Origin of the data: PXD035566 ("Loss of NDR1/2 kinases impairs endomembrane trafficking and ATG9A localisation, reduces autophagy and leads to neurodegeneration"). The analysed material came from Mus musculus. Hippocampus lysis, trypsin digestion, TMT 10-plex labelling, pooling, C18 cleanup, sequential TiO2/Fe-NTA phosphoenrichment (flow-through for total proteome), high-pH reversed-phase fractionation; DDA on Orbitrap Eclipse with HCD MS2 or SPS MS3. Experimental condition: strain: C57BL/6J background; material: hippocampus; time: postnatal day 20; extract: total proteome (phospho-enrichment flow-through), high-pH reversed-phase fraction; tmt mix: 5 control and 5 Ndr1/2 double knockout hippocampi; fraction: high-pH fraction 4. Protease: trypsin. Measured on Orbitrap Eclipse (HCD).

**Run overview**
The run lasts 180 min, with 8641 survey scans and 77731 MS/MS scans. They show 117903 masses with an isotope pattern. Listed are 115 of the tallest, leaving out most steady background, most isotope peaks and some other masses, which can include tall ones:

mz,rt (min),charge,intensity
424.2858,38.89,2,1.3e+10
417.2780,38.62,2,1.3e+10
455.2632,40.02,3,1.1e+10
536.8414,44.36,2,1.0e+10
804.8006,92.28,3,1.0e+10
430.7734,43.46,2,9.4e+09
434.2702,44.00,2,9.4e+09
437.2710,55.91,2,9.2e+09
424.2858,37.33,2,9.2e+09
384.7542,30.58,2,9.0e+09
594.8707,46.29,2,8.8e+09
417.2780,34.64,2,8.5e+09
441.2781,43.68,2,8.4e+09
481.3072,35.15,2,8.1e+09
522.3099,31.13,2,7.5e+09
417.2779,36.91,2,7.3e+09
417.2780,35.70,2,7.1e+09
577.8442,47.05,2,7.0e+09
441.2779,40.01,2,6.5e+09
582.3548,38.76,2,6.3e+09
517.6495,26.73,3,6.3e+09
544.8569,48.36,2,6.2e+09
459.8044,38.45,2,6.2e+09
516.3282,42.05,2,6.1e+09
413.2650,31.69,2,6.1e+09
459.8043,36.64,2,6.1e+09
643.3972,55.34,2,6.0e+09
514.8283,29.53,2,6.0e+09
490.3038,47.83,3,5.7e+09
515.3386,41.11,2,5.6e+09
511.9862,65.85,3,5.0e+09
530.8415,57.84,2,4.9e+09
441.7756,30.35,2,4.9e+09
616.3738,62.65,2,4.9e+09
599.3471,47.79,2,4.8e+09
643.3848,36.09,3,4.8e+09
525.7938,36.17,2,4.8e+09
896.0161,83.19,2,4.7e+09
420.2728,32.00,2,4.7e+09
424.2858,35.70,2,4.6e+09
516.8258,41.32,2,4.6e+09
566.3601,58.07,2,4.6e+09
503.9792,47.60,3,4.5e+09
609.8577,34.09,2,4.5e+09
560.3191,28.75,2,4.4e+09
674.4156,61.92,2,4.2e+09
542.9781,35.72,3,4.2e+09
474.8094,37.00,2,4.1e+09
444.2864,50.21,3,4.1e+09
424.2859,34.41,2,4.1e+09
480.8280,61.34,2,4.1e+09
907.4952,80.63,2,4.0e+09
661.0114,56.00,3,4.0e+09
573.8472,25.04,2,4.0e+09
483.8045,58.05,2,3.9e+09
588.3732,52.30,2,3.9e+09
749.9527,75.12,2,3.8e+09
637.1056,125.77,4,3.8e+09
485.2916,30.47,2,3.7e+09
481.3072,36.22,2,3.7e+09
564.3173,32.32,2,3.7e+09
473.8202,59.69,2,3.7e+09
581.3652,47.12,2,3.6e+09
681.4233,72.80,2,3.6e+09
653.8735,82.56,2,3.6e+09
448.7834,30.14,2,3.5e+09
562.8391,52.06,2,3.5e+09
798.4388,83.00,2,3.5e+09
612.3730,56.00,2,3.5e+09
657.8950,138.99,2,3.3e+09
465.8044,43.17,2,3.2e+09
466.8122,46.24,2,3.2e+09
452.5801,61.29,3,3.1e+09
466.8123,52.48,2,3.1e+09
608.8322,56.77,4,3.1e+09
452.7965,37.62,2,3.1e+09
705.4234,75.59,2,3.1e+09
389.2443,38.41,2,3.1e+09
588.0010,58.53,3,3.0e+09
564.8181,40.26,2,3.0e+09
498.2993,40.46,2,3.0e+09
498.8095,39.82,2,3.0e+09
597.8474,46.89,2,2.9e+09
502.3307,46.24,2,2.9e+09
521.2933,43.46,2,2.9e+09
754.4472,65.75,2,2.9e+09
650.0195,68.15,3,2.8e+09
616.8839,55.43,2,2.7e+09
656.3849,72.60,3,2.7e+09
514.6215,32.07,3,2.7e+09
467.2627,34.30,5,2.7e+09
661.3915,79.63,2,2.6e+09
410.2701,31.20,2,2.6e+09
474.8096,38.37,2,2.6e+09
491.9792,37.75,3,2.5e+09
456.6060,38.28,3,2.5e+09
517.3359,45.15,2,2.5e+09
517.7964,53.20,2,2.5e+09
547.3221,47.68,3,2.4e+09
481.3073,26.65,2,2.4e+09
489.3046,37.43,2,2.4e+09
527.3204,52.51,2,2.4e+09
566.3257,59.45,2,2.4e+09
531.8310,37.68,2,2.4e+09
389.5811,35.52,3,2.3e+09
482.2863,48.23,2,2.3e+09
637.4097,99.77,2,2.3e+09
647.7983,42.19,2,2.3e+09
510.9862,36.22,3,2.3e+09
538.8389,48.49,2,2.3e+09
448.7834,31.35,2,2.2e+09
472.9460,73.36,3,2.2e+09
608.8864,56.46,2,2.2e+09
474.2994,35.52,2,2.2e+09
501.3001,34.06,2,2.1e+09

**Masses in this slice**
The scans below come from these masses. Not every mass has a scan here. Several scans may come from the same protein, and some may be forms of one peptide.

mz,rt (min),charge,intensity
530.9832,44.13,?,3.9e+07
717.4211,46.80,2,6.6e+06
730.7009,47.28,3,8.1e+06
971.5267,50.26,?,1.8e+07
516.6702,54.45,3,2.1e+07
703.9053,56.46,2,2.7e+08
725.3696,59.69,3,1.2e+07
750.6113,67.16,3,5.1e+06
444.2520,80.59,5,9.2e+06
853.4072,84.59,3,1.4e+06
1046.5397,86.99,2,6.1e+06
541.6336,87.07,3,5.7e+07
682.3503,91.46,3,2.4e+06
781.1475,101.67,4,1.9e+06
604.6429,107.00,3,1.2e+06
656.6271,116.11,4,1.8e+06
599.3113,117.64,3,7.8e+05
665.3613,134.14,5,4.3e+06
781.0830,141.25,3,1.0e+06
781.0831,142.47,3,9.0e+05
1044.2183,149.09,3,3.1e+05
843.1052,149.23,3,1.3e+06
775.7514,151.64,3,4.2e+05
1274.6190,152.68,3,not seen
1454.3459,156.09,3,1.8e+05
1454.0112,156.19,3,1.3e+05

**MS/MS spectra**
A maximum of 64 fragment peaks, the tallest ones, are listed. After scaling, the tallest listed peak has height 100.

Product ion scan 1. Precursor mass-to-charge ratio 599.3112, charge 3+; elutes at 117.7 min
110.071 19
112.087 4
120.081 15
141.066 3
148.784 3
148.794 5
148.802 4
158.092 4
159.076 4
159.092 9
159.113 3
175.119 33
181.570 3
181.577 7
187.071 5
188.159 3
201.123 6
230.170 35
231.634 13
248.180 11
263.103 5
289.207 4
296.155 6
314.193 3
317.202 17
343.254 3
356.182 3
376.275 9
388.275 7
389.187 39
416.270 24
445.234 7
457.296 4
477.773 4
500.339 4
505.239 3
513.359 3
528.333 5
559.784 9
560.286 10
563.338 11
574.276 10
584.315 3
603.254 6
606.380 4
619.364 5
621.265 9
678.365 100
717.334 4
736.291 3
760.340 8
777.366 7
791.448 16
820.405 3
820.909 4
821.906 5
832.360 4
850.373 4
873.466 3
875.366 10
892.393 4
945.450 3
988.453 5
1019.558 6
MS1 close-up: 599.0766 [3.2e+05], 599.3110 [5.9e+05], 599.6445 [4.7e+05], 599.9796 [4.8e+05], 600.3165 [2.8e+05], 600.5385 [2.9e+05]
Ranking:
1. (tmt)-SVFDILDGEEMRR (99%)
Ions assigned: 678.365 b4, 389.187 y6 2+, 230.170 whole tag, 175.119 y1, 416.270 b2, 317.202 b1, 791.448 b5, 120.081 imm F, 231.634 y3 2+, 563.338 b3, 875.366 y7-NH3, 560.286 y9 2+ isotope, 574.276 y4-NH3, 559.784 y9 2+, 760.340 y6-NH3, 777.366 y6, 388.275 a2, 445.234 y3-NH3, 1019.558 b7, 296.155 y4 2+, 988.453 y8-NH3, 263.103 int FD, 187.071 int GE, 158.092 y1-NH3, 159.076 int GE-CO, 289.207 a1, 892.393 y7, 112.087 imm R-NH3, 314.193 y2-NH3

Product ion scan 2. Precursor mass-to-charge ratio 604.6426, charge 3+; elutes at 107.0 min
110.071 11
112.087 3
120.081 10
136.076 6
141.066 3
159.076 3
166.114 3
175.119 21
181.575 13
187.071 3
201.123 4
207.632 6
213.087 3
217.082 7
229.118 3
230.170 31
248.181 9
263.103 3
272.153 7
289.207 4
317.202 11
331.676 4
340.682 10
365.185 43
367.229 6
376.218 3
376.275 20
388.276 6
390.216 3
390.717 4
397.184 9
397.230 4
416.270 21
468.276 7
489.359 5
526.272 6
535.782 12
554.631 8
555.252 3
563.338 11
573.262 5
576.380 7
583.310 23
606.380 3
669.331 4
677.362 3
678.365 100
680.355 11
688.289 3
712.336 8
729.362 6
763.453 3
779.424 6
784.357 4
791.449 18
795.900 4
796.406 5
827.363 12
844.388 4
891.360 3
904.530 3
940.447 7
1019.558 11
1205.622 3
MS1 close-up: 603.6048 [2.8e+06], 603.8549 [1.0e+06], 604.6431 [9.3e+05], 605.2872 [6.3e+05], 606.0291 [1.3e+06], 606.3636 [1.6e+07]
Against scan 1, the neutral mass is about 15.99 Da heavier. The peaks in common include that scan's b1, b2, b3, b4, b5, b7 and y1. Shifted by that mass, divided by the ion's charge: that scan's y6 2+ to 397.184.
Ranking:
1. (tmt)-SVFDILDGEEM(ox)RR (99%)
Ions assigned: 678.365 b4, 365.185 y6-CH4SO 2+, 230.170 whole tag, 583.310 prec-CH4SO 3+, 175.119 y1, 416.270 b2, 791.449 b5, 1019.558 b7, 317.202 b1, 563.338 b3, 120.081 imm F, 397.184 y6 2+, 729.362 y6-CH4SO, 388.276 a2, 844.388 y7-CH4SO, 289.207 a1, 904.530 b6, 763.453 a5, 1205.622 b9, 166.114 y2 2+, 891.360 y7-NH3, 112.087 imm R-NH3

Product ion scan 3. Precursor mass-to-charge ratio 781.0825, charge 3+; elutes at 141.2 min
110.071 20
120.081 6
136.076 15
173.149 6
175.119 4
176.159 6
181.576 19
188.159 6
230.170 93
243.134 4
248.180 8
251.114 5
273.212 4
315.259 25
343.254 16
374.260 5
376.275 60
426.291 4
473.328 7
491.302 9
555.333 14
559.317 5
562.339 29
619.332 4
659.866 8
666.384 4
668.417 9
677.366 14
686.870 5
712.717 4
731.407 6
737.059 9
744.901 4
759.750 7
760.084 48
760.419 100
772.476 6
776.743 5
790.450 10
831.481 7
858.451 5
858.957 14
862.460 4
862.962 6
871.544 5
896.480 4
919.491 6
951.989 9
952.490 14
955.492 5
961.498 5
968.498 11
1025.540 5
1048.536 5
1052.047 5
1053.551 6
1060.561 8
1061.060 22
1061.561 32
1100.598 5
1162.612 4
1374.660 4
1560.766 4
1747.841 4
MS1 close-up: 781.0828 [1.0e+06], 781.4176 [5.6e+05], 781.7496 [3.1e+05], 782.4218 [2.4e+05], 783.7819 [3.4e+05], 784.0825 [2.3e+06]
Ranking:
1. (tmt)-LM(ox)ELYERLEELDADK(tmt) (99%)
Ions assigned: 230.170 whole tag, 376.275 y1, 562.339 y3, 315.259 a1, 343.254 b1, 136.076 imm Y, 555.333 b3-CH4SO, 677.366 y4, 790.450 y5, 491.302 y2, 668.417 b4-CH4SO, 759.750 prec-CH4SO 3+, 831.481 b5-CH4SO, 919.491 y6, 1048.536 y7, 426.291 b2-CH4SO, 1162.612 b7-H2O, 619.332 b3

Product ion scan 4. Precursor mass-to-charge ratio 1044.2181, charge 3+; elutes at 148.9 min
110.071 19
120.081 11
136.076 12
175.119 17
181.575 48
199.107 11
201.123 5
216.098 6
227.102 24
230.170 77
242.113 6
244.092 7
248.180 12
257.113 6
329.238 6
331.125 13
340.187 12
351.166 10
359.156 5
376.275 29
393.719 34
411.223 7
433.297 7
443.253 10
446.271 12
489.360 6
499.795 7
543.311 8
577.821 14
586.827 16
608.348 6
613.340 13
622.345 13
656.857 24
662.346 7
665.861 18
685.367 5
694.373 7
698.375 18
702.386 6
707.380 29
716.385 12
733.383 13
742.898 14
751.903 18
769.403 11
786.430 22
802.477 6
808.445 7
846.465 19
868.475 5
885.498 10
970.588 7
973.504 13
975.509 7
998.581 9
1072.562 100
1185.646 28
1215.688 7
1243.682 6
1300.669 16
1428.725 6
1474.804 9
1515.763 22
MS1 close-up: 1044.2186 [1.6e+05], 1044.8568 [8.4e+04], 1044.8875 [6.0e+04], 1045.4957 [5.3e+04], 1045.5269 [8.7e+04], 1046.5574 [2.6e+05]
Ranking:
1. (tmt)-TRSPDVISSASTALSQDIPEIASEALSR (99%)
Ions assigned: 1072.562 y10, 230.170 whole tag, 393.719 b5 2+, 707.380 b12-H2O 2+, 1185.646 y11, 656.857 b11-H2O 2+, 227.102 int PE, 1515.763 y14, 786.430 b5, 846.465 y8, 665.861 b11 2+, 751.903 b13 2+, 175.119 y1, 586.827 b9 2+, 1300.669 y12, 742.898 b13-H2O 2+, 577.821 b9-H2O 2+, 973.504 b17 2+, 331.125 int SQD, 613.340 b10-H2O 2+, 733.383 y7, 622.345 b10 2+, 446.271 y4, 340.187 int IPE, 716.385 b12 2+, 199.107 int PE-CO, 769.403 b5-NH3, 443.253 b6 2+, 885.498 b6, 998.581 b7, 543.311 b8 2+, 1215.688 a10, 975.509 y9, 662.346 y6, 499.795 b7 2+, 244.092 int QD, 970.588 a7, 808.445 b14 2+, 411.223 int PEIA, 1428.725 y13, 216.098 int SQ, 1243.682 b10, 201.123 int IS, 359.156 int ASEA, 868.475 b6-NH3

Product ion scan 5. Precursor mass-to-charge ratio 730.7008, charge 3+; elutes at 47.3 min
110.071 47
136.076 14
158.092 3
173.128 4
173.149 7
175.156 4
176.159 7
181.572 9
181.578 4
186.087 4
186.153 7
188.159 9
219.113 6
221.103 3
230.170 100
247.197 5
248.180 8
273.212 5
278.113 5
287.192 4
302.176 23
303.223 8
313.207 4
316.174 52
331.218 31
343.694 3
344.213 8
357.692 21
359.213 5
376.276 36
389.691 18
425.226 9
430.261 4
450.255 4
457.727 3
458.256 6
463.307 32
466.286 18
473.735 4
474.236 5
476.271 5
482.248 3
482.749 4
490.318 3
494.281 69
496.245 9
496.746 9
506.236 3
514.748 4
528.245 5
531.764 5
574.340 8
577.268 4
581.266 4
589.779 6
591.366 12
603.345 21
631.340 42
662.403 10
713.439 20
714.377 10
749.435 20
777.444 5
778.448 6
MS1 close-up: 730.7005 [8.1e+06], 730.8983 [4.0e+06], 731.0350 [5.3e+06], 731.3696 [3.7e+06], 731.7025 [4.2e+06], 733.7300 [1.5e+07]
Ranking:
1. (tmt)-TYHM(ox)YNADSISAQSK(tmt) (99%)
Ions assigned: 230.170 whole tag, 494.281 b2, 316.174 b3 2+, 110.071 imm H, 631.340 b3, 376.276 y1, 463.307 y2, 331.218 b1, 603.345 a3, 749.435 y5, 466.286 a2, 389.691 b4 2+, 136.076 imm Y, 591.366 y3, 714.377 b4-CH4SO, 662.403 y4, 303.223 a1, 574.340 y3-NH3, 528.245 b6 2+, 278.113 int YN, 476.271 b2-H2O, 186.087 int NA, 158.092 int NA-CO

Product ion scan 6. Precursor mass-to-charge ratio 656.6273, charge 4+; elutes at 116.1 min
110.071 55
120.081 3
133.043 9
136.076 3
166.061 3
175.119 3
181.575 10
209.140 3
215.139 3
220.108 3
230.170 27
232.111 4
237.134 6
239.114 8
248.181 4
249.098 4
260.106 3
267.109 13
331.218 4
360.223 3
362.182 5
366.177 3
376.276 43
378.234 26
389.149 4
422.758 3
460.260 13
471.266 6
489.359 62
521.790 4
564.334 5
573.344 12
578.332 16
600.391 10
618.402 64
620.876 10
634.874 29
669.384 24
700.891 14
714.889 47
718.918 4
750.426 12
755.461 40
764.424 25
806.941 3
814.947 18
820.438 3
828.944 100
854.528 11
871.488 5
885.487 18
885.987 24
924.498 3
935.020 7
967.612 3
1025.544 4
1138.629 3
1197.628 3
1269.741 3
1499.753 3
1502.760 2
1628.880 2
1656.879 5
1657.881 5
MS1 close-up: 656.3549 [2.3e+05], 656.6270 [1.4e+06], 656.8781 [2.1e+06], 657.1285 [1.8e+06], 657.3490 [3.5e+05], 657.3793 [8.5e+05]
Ranking:
1. (tmt)-TELPRDTLLC(cam)VEIVHELK(tmt) (99%)
Ions assigned: 828.944 b12 2+, 618.402 y3, 489.359 y2, 110.071 imm H, 714.889 b10 2+, 376.276 y1, 755.461 y4, 634.874 b9 2+, 230.170 whole tag, 378.234 y4 2+, 764.424 b11 2+, 885.987 b13 2+ isotope, 885.487 b13 2+, 578.332 b8 2+, 267.109 int HE, 460.260 b2, 573.344 b3, 854.528 y5, 600.391 y3-H2O, 133.043 imm C(cam), 239.114 int HE-CO, 935.020 b14 2+, 237.134 int VH, 471.266 b6 2+, 1657.881 b12 isotope, 1656.879 b12, 249.098 int HE-H2O, 389.149 int C(cam)VE, 521.790 b7 2+, 232.111 int C(cam)V-CO, 331.218 b1, 1025.544 b7-NH3, 924.498 b6-NH3, 1138.629 b8-NH3, 366.177 int VHE, 967.612 y6, 260.106 int C(cam)V, 215.139 int TL, 209.140 int VH-CO, 820.438 b12-NH3 2+, 1628.880 a12

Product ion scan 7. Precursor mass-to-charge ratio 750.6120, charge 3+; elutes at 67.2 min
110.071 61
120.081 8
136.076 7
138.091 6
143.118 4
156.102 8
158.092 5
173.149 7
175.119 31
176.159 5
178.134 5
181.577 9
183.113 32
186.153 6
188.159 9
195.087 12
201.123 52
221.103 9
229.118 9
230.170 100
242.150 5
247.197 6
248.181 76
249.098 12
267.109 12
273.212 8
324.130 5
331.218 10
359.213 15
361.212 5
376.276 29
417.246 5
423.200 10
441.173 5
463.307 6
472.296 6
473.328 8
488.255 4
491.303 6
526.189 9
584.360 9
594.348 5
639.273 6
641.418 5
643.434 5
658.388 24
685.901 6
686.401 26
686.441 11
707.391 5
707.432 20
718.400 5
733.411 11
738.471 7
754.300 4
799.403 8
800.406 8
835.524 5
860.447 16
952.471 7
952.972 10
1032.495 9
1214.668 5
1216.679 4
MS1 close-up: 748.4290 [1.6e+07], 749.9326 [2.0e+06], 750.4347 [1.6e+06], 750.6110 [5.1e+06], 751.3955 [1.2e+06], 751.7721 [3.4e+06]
Ranking: no confident match

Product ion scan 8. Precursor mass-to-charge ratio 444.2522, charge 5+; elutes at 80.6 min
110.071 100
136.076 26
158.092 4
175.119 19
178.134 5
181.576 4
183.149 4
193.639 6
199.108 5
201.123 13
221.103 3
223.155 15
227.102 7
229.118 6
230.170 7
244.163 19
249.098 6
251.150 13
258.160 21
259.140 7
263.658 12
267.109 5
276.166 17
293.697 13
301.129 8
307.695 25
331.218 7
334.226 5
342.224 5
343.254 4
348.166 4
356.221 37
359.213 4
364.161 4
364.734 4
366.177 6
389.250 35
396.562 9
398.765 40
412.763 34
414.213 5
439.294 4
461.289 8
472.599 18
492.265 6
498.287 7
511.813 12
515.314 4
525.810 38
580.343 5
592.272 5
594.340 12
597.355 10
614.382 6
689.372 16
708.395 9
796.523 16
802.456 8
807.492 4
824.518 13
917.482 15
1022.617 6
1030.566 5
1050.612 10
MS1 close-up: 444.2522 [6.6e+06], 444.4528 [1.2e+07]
Ranking:
1. (tmt)-REVPIPEHIDIYHLTR (99%)
Ions assigned: 110.071 imm H, 525.810 b7 2+, 356.221 b4 2+, 389.250 y3, 412.763 b5 2+, 136.076 imm Y, 307.695 b3 2+, 258.160 b2 2+, 175.119 y1, 472.599 b10 3+, 276.166 y2, 689.372 y5, 796.523 a5, 917.482 y7, 223.155 int HI-CO, 824.518 b5, 201.123 int EV-CO, 251.150 int HI, 263.658 y4 2+, 594.340 b8 2+, 597.355 b3-NH3, 1050.612 b7, 708.395 b10 2+, 396.562 b8 3+, 301.129 int YH, 461.289 b6 2+, 802.456 y6, 498.287 b2-NH3, 227.102 int PE, 230.170 whole tag, 259.140 y2-NH3, 1022.617 a7, 366.177 int HID, 614.382 b3, 249.098 int EH-H2O, 193.639 b1 2+, 229.118 int EV, 592.272 int PEHID, 199.108 int PE-CO, 1030.566 y8, 267.109 int EH, 414.213 int IYH, 158.092 y1-NH3, 515.314 b2, 364.161 int PEH, 807.492 b5-NH3

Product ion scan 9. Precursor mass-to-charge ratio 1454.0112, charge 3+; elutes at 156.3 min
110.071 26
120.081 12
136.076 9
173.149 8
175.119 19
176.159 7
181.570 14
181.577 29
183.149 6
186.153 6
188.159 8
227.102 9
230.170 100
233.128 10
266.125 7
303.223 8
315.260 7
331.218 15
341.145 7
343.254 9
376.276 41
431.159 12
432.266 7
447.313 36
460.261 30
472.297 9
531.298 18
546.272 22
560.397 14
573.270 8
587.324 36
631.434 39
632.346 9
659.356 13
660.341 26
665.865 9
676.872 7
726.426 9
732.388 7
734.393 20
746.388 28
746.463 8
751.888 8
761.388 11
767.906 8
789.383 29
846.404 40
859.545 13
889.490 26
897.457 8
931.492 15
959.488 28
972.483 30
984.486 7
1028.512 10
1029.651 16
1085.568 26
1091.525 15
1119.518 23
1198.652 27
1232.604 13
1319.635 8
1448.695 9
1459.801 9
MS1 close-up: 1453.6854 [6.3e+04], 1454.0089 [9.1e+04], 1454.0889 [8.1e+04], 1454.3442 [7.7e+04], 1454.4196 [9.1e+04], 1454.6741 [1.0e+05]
Ranking:
1. (tmt)-LEDFYSASSELFEPYYGEGGVDGDGDITRPENINAFR with an M+1 precursor (90%)
Ions assigned: 230.170 whole tag, 846.404 y7-NH3, 587.324 b3, 734.393 b4, 175.119 y1, 120.081 imm F, 343.254 b1, 136.076 imm Y, 665.865 y11 2+, 472.297 b2, 897.457 b5, 751.888 y13 2+, 315.260 a1, 984.486 b6

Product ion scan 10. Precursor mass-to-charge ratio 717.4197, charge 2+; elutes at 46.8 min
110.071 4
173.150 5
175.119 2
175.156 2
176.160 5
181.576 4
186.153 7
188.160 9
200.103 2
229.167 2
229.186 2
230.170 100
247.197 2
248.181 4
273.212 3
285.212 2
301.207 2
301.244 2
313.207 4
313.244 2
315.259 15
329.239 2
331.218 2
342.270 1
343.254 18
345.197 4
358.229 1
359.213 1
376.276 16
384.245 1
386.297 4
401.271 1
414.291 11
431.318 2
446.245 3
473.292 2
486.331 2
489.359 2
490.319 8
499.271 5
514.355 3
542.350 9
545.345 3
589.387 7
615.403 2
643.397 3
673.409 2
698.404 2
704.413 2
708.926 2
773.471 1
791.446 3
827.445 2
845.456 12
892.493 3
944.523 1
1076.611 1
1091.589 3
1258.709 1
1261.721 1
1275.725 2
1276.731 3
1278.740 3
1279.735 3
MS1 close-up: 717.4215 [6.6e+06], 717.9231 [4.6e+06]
Ranking:
1. (tmt)-LAQTSDVNK(tmt) (99%)
Ions assigned: 230.170 whole tag, 343.254 b1, 376.276 y1, 315.259 a1, 845.456 b6, 414.291 b2, 542.350 b3, 490.319 y2, 589.387 y3, 386.297 a2, 514.355 a3, 791.446 y5, 892.493 y6, 1091.589 y8, 643.397 b4, 827.445 b6-H2O, 473.292 y2-NH3, 704.413 y4, 615.403 a4, 944.523 b7

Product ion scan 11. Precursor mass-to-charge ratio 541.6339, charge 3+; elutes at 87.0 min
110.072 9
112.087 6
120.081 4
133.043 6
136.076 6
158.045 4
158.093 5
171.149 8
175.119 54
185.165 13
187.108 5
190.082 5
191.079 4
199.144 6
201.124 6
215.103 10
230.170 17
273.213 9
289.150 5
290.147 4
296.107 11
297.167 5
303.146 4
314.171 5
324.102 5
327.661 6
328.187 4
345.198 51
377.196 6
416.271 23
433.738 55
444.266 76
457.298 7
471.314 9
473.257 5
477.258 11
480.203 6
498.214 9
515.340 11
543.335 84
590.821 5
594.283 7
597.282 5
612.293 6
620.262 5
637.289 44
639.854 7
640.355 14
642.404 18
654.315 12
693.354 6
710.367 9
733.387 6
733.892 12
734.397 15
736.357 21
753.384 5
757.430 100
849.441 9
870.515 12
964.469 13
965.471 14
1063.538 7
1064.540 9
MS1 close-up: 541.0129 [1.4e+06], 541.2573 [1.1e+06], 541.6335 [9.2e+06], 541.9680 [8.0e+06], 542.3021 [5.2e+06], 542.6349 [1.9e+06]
Ranking:
1. (tmt)-DVVVDLVC(cam)YRR (99%)
Ions assigned: 757.430 b5, 543.335 b3, 444.266 b2, 433.738 y6 2+, 175.119 y1, 345.198 b1, 637.289 y4-NH3, 416.271 a2, 736.357 y5-NH3, 642.404 b4, 230.170 whole tag, 965.471 y7-NH3 isotope, 964.469 y7-NH3, 870.515 b6, 654.315 y4, 296.107 int C(cam)Y-CO, 477.258 y3-NH3, 515.340 a3, 215.103 int VD, 849.441 y6-NH3, 1064.540 y8-NH3 isotope, 171.149 int VV-CO, 639.854 y10 2+, 1063.538 y8-NH3, 377.196 y5 2+, 136.076 imm Y, 112.087 imm R-NH3, 199.144 int VV, 480.203 int C(cam)YR, 327.661 y4 2+, 133.043 imm C(cam), 158.093 y1-NH3, 314.171 int VVD, 187.108 int VD-CO, 324.102 int C(cam)Y, 753.384 y5, 328.187 int VDL

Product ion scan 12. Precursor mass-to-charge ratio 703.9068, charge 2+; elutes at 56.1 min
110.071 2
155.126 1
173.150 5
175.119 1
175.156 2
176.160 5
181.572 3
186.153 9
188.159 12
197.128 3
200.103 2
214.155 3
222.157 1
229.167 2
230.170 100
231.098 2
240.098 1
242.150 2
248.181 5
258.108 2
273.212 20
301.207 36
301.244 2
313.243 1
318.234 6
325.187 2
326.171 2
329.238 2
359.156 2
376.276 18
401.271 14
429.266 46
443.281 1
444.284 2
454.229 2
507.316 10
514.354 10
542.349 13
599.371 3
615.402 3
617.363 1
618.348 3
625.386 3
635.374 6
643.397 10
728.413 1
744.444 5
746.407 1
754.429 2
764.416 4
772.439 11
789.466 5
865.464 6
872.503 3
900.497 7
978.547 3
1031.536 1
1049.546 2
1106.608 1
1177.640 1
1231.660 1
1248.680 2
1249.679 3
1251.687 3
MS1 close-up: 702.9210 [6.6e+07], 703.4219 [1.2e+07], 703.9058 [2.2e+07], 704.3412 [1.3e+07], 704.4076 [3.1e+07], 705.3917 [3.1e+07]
Ranking:
1. (tmt)-AQLTEQMK(tmt) (99%)
Ions assigned: 230.170 whole tag, 429.266 b2, 301.207 b1, 273.212 a1, 376.276 y1, 401.271 a2, 542.349 b3, 772.439 b5, 643.397 b4, 507.316 y2, 514.354 a3, 900.497 b6, 865.464 y5, 635.374 y3, 744.444 a5, 764.416 y4, 625.386 b4-H2O, 872.503 a6, 618.348 y3-NH3, 615.402 a4, 978.547 y6, 214.155 int QL-CO, 231.098 int TE, 258.108 int EQ, 754.429 b5-H2O, 359.156 int TEQ, 242.150 int QL, 240.098 int EQ-H2O, 1031.536 b7, 746.407 y4-H2O, 1106.608 y7, 617.363 y3-H2O

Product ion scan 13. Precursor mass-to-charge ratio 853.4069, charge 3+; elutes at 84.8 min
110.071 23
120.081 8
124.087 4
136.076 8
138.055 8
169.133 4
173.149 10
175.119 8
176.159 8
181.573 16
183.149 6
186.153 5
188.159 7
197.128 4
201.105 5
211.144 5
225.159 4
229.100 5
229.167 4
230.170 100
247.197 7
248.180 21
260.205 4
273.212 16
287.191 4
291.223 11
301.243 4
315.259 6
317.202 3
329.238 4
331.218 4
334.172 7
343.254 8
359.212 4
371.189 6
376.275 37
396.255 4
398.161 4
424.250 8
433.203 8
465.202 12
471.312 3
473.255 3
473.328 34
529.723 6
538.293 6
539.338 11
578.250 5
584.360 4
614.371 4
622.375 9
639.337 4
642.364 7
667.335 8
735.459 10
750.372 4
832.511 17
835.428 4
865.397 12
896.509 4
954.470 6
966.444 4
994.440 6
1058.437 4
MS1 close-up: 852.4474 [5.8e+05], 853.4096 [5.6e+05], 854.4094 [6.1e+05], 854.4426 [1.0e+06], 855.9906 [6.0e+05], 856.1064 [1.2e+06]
Ranking:
1. (tmt)-GHNEM(ox)DEPMFTQPLM(ox)YK(tmt) (90%)
2. (tmt)-GHNEM(ox)DEPM(ox)FTQPLMYK(tmt) (5%)
The peaks do not settle the modification site.
Ions assigned, taking the likeliest candidate: 230.170 whole tag, 376.275 y1, 110.071 imm H, 832.511 y5-CH4SO, 465.202 b6 2+, 865.397 b6-CH4SO, 539.338 y2, 735.459 y4-CH4SO, 622.375 y3-CH4SO, 120.081 imm F, 424.250 b2, 667.335 b4, 136.076 imm Y, 334.172 b4 2+, 538.293 b3, 529.723 b7 2+, 994.440 b7-CH4SO, 578.250 b8 2+, 750.372 b5-CH4SO, 639.337 a4, 896.509 y5, 1058.437 b7, 396.255 a2, 287.191 b1

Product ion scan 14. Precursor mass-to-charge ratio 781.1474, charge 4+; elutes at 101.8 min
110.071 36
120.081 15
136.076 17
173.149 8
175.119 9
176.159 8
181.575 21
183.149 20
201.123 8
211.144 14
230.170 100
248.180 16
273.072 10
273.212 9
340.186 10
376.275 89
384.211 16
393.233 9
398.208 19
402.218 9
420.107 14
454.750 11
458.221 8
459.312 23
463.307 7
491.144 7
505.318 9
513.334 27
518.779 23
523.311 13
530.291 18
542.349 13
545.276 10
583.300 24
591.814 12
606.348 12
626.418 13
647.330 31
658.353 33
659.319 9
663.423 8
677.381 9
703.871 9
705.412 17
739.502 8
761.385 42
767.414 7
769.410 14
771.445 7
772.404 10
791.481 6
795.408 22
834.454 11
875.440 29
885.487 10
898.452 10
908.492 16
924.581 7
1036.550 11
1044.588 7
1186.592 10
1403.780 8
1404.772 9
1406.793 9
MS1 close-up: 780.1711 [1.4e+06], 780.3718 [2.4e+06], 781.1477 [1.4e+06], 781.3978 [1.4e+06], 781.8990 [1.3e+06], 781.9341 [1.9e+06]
Ranking:
1. (tmt)-YHQHLQEQLDLDLSPLEYM(ox)M(ox)K(tmt) (99%)
Ions assigned: 230.170 whole tag, 376.275 y1, 761.385 b10 2+, 110.071 imm H, 658.353 b3, 647.330 b8 2+, 875.440 b12 2+, 583.300 b7 2+, 518.779 b6 2+, 459.312 y2-CH4SO, 795.408 b4, 183.149 int PL-CO, 398.208 b4 2+, 530.291 b2, 136.076 imm Y, 908.492 b5, 211.144 int PL, 769.410 y4-CH4SO, 523.311 y2, 606.348 y3-CH4SO, 454.750 b5 2+, 1036.550 b6, 340.186 int PLE, 898.452 y5-CH4SO, 393.233 b1, 703.871 b9 2+, 201.123 int LS, 767.414 a4

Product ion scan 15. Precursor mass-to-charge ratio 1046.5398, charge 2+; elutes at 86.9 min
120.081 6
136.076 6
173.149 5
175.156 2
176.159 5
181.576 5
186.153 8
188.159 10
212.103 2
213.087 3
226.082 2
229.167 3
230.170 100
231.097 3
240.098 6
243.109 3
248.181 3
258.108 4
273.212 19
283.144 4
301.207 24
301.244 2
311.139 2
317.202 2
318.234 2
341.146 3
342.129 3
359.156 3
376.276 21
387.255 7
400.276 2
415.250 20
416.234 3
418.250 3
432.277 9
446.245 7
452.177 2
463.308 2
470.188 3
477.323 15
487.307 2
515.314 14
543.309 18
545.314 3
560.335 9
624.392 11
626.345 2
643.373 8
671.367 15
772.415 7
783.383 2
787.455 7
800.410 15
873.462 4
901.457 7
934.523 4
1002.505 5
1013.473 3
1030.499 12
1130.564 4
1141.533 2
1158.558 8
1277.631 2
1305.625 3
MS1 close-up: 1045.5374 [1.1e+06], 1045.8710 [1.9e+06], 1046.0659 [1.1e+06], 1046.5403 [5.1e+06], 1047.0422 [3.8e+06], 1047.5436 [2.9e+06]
Ranking:
1. (tmt)-ANQQETEQFYFTK(tmt) (99%)
Ions assigned: 230.170 whole tag, 301.207 b1, 376.276 y1, 415.250 b2, 273.212 a1, 543.309 b3, 800.410 b5, 671.367 b4, 477.323 y2, 515.314 a3, 1030.499 b7, 624.392 y3, 1158.558 b8, 643.373 a4, 787.455 y4, 387.255 a2, 772.415 a5, 901.457 b6, 136.076 imm Y, 240.098 int QE-H2O, 120.081 imm F, 1002.505 a7, 258.108 int QE, 283.144 int FY-CO, 934.523 y5, 873.462 a6, 1130.564 a8, 341.146 int QET-H2O, 359.156 int QET, 243.109 int NQ, 213.087 int ET-H2O, 1305.625 b9, 1013.473 b7-NH3, 231.097 int ET, 1141.533 b8-NH3, 311.139 int FY, 783.383 b5-NH3, 1277.631 a9

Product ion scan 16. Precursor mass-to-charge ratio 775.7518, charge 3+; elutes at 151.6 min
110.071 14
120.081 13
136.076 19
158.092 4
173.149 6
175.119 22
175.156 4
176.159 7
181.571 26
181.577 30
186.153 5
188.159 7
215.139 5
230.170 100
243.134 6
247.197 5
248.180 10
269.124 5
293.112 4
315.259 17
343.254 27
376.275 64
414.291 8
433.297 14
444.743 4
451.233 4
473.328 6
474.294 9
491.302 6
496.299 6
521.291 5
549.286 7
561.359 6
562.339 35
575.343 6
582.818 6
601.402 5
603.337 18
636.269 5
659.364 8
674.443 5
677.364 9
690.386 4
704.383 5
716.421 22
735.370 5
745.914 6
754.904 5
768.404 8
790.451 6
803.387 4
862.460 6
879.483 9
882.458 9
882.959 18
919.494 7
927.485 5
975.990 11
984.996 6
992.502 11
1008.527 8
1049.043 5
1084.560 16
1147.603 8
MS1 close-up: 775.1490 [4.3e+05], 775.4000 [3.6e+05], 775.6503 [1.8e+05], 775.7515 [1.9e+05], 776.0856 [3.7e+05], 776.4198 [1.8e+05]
Compared with scan 3, this peptide measures about 15.99 Da lighter. The peaks in common include that scan's b1, y1, y2, y3, y4, y5 and y6. Moved by the same mass: scan 3's b3 to 603.337.
Ranking:
1. (tmt)-LMELYERLEELDADK(tmt) (99%)
Ions assigned: 230.170 whole tag, 376.275 y1, 562.339 y3, 343.254 b1, 716.421 b4, 136.076 imm Y, 603.337 b3, 882.959 b12 2+ isotope, 315.259 a1, 474.294 b2, 879.483 b5, 882.458 b12 2+, 677.364 y4, 659.364 y9 2+, 768.404 b10 2+, 1147.603 b7-NH3, 1008.527 b6, 919.494 y6, 790.451 y5, 491.302 y2, 582.818 b7 2+, 575.343 a3

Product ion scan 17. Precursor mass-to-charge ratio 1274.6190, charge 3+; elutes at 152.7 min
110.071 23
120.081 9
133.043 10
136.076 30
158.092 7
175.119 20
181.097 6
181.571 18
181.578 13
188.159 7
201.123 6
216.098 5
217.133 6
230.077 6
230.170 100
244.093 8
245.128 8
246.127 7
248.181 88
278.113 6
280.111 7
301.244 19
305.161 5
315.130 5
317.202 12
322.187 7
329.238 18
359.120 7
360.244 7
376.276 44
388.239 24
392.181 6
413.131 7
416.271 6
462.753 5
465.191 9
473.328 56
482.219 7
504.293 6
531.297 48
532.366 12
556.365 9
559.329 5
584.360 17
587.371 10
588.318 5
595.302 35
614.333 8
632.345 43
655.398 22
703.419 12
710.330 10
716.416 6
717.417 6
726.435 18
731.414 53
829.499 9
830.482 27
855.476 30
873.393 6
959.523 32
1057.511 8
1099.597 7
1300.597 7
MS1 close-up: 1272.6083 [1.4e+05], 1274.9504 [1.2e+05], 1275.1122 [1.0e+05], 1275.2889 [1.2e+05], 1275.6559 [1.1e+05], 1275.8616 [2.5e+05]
Ranking:
1. (tmt)-SAPVAAEPFLSGTSSNYVEEM(ox)YC(cam)AWLENPK(tmt) (65%)
2. (tmt)-SAPVAAEPFLSGTSSNYVEEMYC(cam)AW(ox)LENPK(tmt) (25%)
The peaks do not settle the modification site.
Ions assigned, taking the likeliest candidate: 230.170 whole tag, 473.328 y2, 376.276 y1, 136.076 imm Y, 855.476 b7, 388.239 b2, 655.398 b5, 726.435 b6, 584.360 b4, 317.202 b1, 587.371 y3, 133.043 imm C(cam), 120.081 imm F, 829.499 y5, 556.365 a4, 360.244 a2, 1099.597 b9, 392.181 int YVE, 716.416 y4

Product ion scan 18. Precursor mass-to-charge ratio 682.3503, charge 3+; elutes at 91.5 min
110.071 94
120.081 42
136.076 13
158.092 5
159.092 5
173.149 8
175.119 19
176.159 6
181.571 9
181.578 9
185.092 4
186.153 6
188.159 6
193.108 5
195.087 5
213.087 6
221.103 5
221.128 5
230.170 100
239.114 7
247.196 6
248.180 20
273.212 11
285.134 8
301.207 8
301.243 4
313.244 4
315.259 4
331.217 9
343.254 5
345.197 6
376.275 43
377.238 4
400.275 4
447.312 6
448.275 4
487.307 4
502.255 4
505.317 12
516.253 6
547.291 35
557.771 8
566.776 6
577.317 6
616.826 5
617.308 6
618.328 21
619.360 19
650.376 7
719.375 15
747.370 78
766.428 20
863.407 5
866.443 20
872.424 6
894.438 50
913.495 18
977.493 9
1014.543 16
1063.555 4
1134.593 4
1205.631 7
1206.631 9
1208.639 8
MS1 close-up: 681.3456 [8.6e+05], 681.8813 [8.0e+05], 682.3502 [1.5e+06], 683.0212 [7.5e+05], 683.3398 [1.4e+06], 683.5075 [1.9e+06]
Ranking:
1. (tmt)-TTDAEFHTFFNEK(tmt) (99%)
Ions assigned: 230.170 whole tag, 110.071 imm H, 747.370 b5, 894.438 b6, 376.275 y1, 120.081 imm F, 547.291 b3, 618.328 b4, 766.428 y4, 866.443 a6, 619.360 y3, 913.495 y5, 1014.543 y6, 719.375 a5, 505.317 y2, 331.217 b1, 557.771 b8-H2O 2+, 285.134 int FH, 239.114 int HT, 516.253 b7 2+, 566.776 b8 2+, 221.103 int HT-H2O, 487.307 y2-H2O

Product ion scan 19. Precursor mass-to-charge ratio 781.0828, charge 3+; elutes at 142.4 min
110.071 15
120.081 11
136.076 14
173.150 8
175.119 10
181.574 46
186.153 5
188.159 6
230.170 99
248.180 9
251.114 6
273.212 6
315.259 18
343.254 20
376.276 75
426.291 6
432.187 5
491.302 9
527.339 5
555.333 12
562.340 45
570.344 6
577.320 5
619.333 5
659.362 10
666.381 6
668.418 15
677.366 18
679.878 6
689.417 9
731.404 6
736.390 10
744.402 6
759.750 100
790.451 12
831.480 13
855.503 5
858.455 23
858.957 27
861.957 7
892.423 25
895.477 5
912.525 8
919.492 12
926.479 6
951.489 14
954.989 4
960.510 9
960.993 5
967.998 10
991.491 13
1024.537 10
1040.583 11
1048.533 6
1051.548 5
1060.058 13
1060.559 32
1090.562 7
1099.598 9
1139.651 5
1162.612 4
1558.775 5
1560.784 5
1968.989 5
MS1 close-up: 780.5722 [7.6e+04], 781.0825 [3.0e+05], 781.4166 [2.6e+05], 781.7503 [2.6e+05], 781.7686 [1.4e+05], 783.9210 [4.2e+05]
The same precursor as scan 3. Shared peaks include scan 3's b3, y1, y2, y3, y4, y5, y6 and y7.
Ranking:
1. (tmt)-LM(ox)ELYERLEELDADK(tmt) (99%)
Ions assigned: 759.750 prec-CH4SO 3+, 230.170 whole tag, 376.276 y1, 562.340 y3, 343.254 b1, 315.259 a1, 677.366 y4, 668.418 b4-CH4SO, 136.076 imm Y, 991.491 y14-NH3 2+, 831.480 b5-CH4SO, 555.333 b3-CH4SO, 790.451 y5, 919.492 y6, 659.362 y9 2+, 491.302 y2, 861.957 y12 2+, 926.479 y13 2+, 426.291 b2-CH4SO, 1048.533 y7, 619.333 b3, 895.477 b5, 1162.612 b7-H2O

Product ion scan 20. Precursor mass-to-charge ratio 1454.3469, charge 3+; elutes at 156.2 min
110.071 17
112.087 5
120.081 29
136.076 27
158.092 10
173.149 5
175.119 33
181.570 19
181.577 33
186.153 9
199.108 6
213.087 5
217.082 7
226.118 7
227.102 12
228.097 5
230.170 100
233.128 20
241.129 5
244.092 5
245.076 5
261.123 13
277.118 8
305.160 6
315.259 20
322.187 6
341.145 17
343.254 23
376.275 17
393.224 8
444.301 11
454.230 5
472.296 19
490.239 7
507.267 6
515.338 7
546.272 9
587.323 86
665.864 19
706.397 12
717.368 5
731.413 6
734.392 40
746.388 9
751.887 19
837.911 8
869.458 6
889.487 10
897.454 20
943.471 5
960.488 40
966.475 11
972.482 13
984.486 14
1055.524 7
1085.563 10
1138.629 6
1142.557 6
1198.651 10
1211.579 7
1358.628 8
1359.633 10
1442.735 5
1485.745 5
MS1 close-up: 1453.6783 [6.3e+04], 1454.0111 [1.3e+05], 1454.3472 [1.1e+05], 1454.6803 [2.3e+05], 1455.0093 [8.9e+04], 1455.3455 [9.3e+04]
Ranking:
1. (tmt)-LEDFYSASSELFEPYYGEGGVDGDGDITRPENINAFR with an M+2 precursor (90%)
Ions assigned: 230.170 whole tag, 587.323 b3, 960.488 y8, 734.392 b4, 175.119 y1, 120.081 imm F, 136.076 imm Y, 343.254 b1, 897.454 b5, 315.259 a1, 233.128 int PY-CO, 665.864 y11 2+, 472.296 b2, 751.887 y13 2+, 341.145 int PEN, 984.486 b6, 261.123 int PY, 706.397 a4, 227.102 int EP, 966.475 b6-H2O, 444.301 a2, 1359.633 b10 isotope, 158.092 y1-NH3, 1358.628 b10, 393.224 y3, 837.911 y15 2+, 277.118 int FE, 490.239 y4-NH3, 217.082 int SE, 1211.579 b9-H2O, 1055.524 b7, 322.187 y2, 305.160 y2-NH3, 507.267 y4, 1142.557 b8, 869.458 a5, 199.108 int EP-CO, 1485.745 y13-NH3, 717.368 y6-NH3, 943.471 y8-NH3, 454.230 int PENI, 112.087 imm R-NH3, 245.076 int ED, 244.092 int EN

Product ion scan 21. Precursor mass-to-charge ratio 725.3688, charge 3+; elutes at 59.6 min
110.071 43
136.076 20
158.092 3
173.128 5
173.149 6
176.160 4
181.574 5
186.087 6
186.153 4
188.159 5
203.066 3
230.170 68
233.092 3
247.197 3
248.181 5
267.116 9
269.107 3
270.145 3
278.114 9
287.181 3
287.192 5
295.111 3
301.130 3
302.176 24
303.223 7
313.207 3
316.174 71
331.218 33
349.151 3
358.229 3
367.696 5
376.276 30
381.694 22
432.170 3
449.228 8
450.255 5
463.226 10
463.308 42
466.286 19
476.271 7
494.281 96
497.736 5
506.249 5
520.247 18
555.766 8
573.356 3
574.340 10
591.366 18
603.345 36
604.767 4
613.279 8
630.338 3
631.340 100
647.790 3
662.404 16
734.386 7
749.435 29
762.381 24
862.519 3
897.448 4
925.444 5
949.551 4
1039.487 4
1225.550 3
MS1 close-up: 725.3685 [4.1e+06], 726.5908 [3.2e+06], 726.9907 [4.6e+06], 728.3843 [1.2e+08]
Against scan 5, this peptide measures about 16.00 Da lighter. Shared peaks include that scan's b2, b3, b3 2+, y1, y2, y3, y4 and y5. Moved by the same mass, divided by the ion's charge: that scan's b4 2+ to 381.694, b6 2+ to 520.247.
Ranking:
1. (tmt)-TYHMYNADSISAQSK(tmt) (99%)
Ions assigned: 631.340 b3, 494.281 b2, 316.174 b3 2+, 230.170 whole tag, 110.071 imm H, 463.308 y2, 603.345 a3, 331.218 b1, 376.276 y1, 749.435 y5, 762.381 b4, 381.694 b4 2+, 136.076 imm Y, 466.286 a2, 520.247 b6 2+, 591.366 y3, 662.404 y4, 463.226 b5 2+, 574.340 y3-NH3, 267.116 int MY-CO, 278.114 int YN, 555.766 b7 2+, 613.279 b8 2+, 734.386 a4, 303.223 a1, 476.271 b2-H2O, 186.087 int NA, 925.444 b5, 1039.487 b6, 604.767 b8-NH3 2+, 897.448 a5, 949.551 y7, 287.181 y3-H2O 2+, 269.107 int HM, 158.092 int NA-CO, 647.790 b9-H2O 2+, 573.356 y3-H2O, 349.151 int YNA, 295.111 int MY, 1225.550 b8, 301.130 int YH, 432.170 int YHM, 203.066 int DS, 862.519 y6

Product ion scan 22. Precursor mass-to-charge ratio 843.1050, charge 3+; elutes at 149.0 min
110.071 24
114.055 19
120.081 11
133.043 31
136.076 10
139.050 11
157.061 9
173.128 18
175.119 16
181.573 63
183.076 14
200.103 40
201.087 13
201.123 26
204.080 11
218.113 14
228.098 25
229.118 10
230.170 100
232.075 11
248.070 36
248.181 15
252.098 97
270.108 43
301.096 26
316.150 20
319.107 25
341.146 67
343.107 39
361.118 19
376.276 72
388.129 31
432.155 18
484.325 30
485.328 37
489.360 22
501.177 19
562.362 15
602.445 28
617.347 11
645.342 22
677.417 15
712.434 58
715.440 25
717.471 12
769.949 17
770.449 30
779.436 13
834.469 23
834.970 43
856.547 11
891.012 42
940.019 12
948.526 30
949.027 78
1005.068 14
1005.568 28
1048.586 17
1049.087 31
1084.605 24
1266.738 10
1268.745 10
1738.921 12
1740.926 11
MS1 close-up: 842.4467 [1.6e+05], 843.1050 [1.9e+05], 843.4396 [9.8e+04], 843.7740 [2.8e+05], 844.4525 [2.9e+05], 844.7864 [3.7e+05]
Ranking:
1. (ac)-ASC(cam)ASIDIEDATQHLRDILK(tmt) (99%)
Ions assigned: 230.170 whole tag, 376.276 y1, 712.434 y10 2+, 834.970 y12 2+ isotope, 891.012 y13 2+, 343.107 b3-H2O, 133.043 imm C(cam), 1049.087 y16 2+ isotope, 948.526 y14 2+, 770.449 y11 2+ isotope, 602.445 y3, 1005.568 y15 2+ isotope, 301.096 int SC(cam)A-H2O, 319.107 int SC(cam)A, 110.071 imm H, 834.469 y12 2+, 489.360 y2, 316.150 int SID, 501.177 b5-H2O, 114.055 b1, 361.118 b3, 432.155 b4, 769.949 y11 2+, 1048.586 y16 2+, 562.362 y7 2+, 1005.068 y15 2+, 183.076 b2-H2O, 201.087 b2, 717.471 y4, 940.019 y14-NH3 2+, 856.547 y5-NH3

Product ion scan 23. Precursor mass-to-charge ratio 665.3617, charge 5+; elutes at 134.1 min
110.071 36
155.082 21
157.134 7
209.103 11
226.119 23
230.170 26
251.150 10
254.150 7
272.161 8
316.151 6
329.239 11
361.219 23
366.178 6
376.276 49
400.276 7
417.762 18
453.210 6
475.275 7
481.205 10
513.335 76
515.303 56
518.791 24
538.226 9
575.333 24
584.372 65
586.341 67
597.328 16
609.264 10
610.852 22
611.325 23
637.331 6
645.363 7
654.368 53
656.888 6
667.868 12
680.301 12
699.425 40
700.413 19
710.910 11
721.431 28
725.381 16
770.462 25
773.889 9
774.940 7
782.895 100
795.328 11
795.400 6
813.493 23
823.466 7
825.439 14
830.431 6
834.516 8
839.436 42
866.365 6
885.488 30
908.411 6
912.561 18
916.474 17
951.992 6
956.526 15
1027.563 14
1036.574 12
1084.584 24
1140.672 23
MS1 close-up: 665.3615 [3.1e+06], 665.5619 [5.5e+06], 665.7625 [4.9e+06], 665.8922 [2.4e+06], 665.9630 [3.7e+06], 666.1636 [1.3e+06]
Ranking:
1. (tmt)-VADALAS(fo)AAGHLDDLPGALSALSDLHAHK(tmt) (90%)
Ions assigned: 782.895 b14 2+, 513.335 y2, 586.341 b4, 584.372 y3, 515.303 b3, 654.368 y10 2+, 376.276 y1, 839.436 b15 2+, 699.425 b5, 110.071 imm H, 885.488 b7, 721.431 y4, 230.170 whole tag, 770.462 b6, 575.333 y8 2+, 1084.584 b10, 518.791 y7 2+, 611.325 b11 2+, 361.219 y4 2+, 226.119 int PGA, 610.852 y9 2+, 155.082 int PG, 417.762 y5 2+, 916.474 b17 2+, 725.381 b13 2+, 956.526 b8, 1027.563 b9, 1036.574 y7, 667.868 b12 2+, 329.239 b1, 209.103 int HA, 710.910 y11 2+, 251.150 int HL, 481.205 int HLDD, 773.889 b14-H2O 2+, 834.516 y5, 272.161 int ALS, 774.940 y13 2+, 475.275 y6 2+, 645.363 y10-H2O 2+, 254.150 int ALS-H2O, 823.466 y14 2+, 400.276 b2, 366.178 int HLD, 316.151 int LSD, 951.992 b18 2+, 830.431 b15-H2O 2+, 453.210 int SDLH

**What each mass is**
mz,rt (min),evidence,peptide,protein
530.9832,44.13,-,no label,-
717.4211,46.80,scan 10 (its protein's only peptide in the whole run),(tmt)-LAQTSDVNK(tmt),Arhgap17 (rests on one peptide)
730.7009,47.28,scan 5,(tmt)-TYHM(ox)YNADSISAQSK(tmt),Srgap2
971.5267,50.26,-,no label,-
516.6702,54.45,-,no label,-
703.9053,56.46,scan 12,(tmt)-AQLTEQMK(tmt),Srgap2
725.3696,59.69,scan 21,(tmt)-TYHMYNADSISAQSK(tmt),Srgap2
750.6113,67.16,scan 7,no label,-
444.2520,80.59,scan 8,(tmt)-REVPIPEHIDIYHLTR,Abcf2
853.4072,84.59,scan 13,(tmt)-GHNEM(ox)DEPMFTQPLM(ox)YK(tmt) (site uncertain),Ogdh
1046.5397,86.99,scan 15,(tmt)-ANQQETEQFYFTK(tmt),Srgap2
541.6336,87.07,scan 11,(tmt)-DVVVDLVC(cam)YRR,Ogdh
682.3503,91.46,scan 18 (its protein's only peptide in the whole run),(tmt)-TTDAEFHTFFNEK(tmt),F2 (rests on one peptide)
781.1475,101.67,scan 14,(tmt)-YHQHLQEQLDLDLSPLEYM(ox)M(ox)K(tmt),Abcf2
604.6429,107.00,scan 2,(tmt)-SVFDILDGEEM(ox)RR,Cmtr1
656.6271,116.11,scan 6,(tmt)-TELPRDTLLC(cam)VEIVHELK(tmt),Cmtr1
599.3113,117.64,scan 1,(tmt)-SVFDILDGEEMRR,Cmtr1
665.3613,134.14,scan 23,(tmt)-VADALAS(fo)AAGHLDDLPGALSALSDLHAHK(tmt),Hba (or a close relative)
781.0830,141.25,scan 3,(tmt)-LM(ox)ELYERLEELDADK(tmt),Abcf2
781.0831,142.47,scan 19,(tmt)-LM(ox)ELYERLEELDADK(tmt),Abcf2
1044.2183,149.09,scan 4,(tmt)-TRSPDVISSASTALSQDIPEIASEALSR,Edc4
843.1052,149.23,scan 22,(ac)-ASC(cam)ASIDIEDATQHLRDILK(tmt),Edc4
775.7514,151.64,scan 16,(tmt)-LMELYERLEELDADK(tmt),Abcf2
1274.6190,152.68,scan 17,(tmt)-SAPVAAEPFLSGTSSNYVEEM(ox)YC(cam)AWLENPK(tmt) (site uncertain),Ogdh
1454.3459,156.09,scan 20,(tmt)-LEDFYSASSELFEPYYGEGGVDGDGDITRPENINAFR with an M+2 precursor,Cmtr1
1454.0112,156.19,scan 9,(tmt)-LEDFYSASSELFEPYYGEGGVDGDGDITRPENINAFR with an M+1 precursor,Cmtr1

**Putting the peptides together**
- Scans 1, 2, 6, 9 and 20: 3 peptides of Cap-specific mRNA (nucleoside-2'-O-)-methyltransferase 1 (Cmtr1, Q9DBC3). These scans cover residues 203-215, 309-345 and 628-645 of its 837 residues.
- Scans 3, 8, 14, 16 and 19: 3 peptides of ATP-binding cassette sub-family F member 2 (Abcf2, Q99LE6). These scans cover residues 139-154, 194-208 and 470-490 of its 628 residues.
- Scans 4 and 22: 2 peptides of Enhancer of mRNA-decapping protein 4 (Edc4, Q3UJB9). These scans cover residues 2-21 and 731-758 of its 1406 residues.
- Scans 5, 12, 15 and 21: 3 peptides of SLIT-ROBO Rho GTPase-activating protein 2 (Srgap2, Q91Z67). These scans cover residues 26-33, 166-180 and 441-453 of its 1071 residues.
- Scans 11, 13 and 17: 3 peptides of 2-oxoglutarate dehydrogenase complex component E1 (Ogdh, Q60597). These scans cover residues 41-70, 500-510 and 512-528 of its 1023 residues.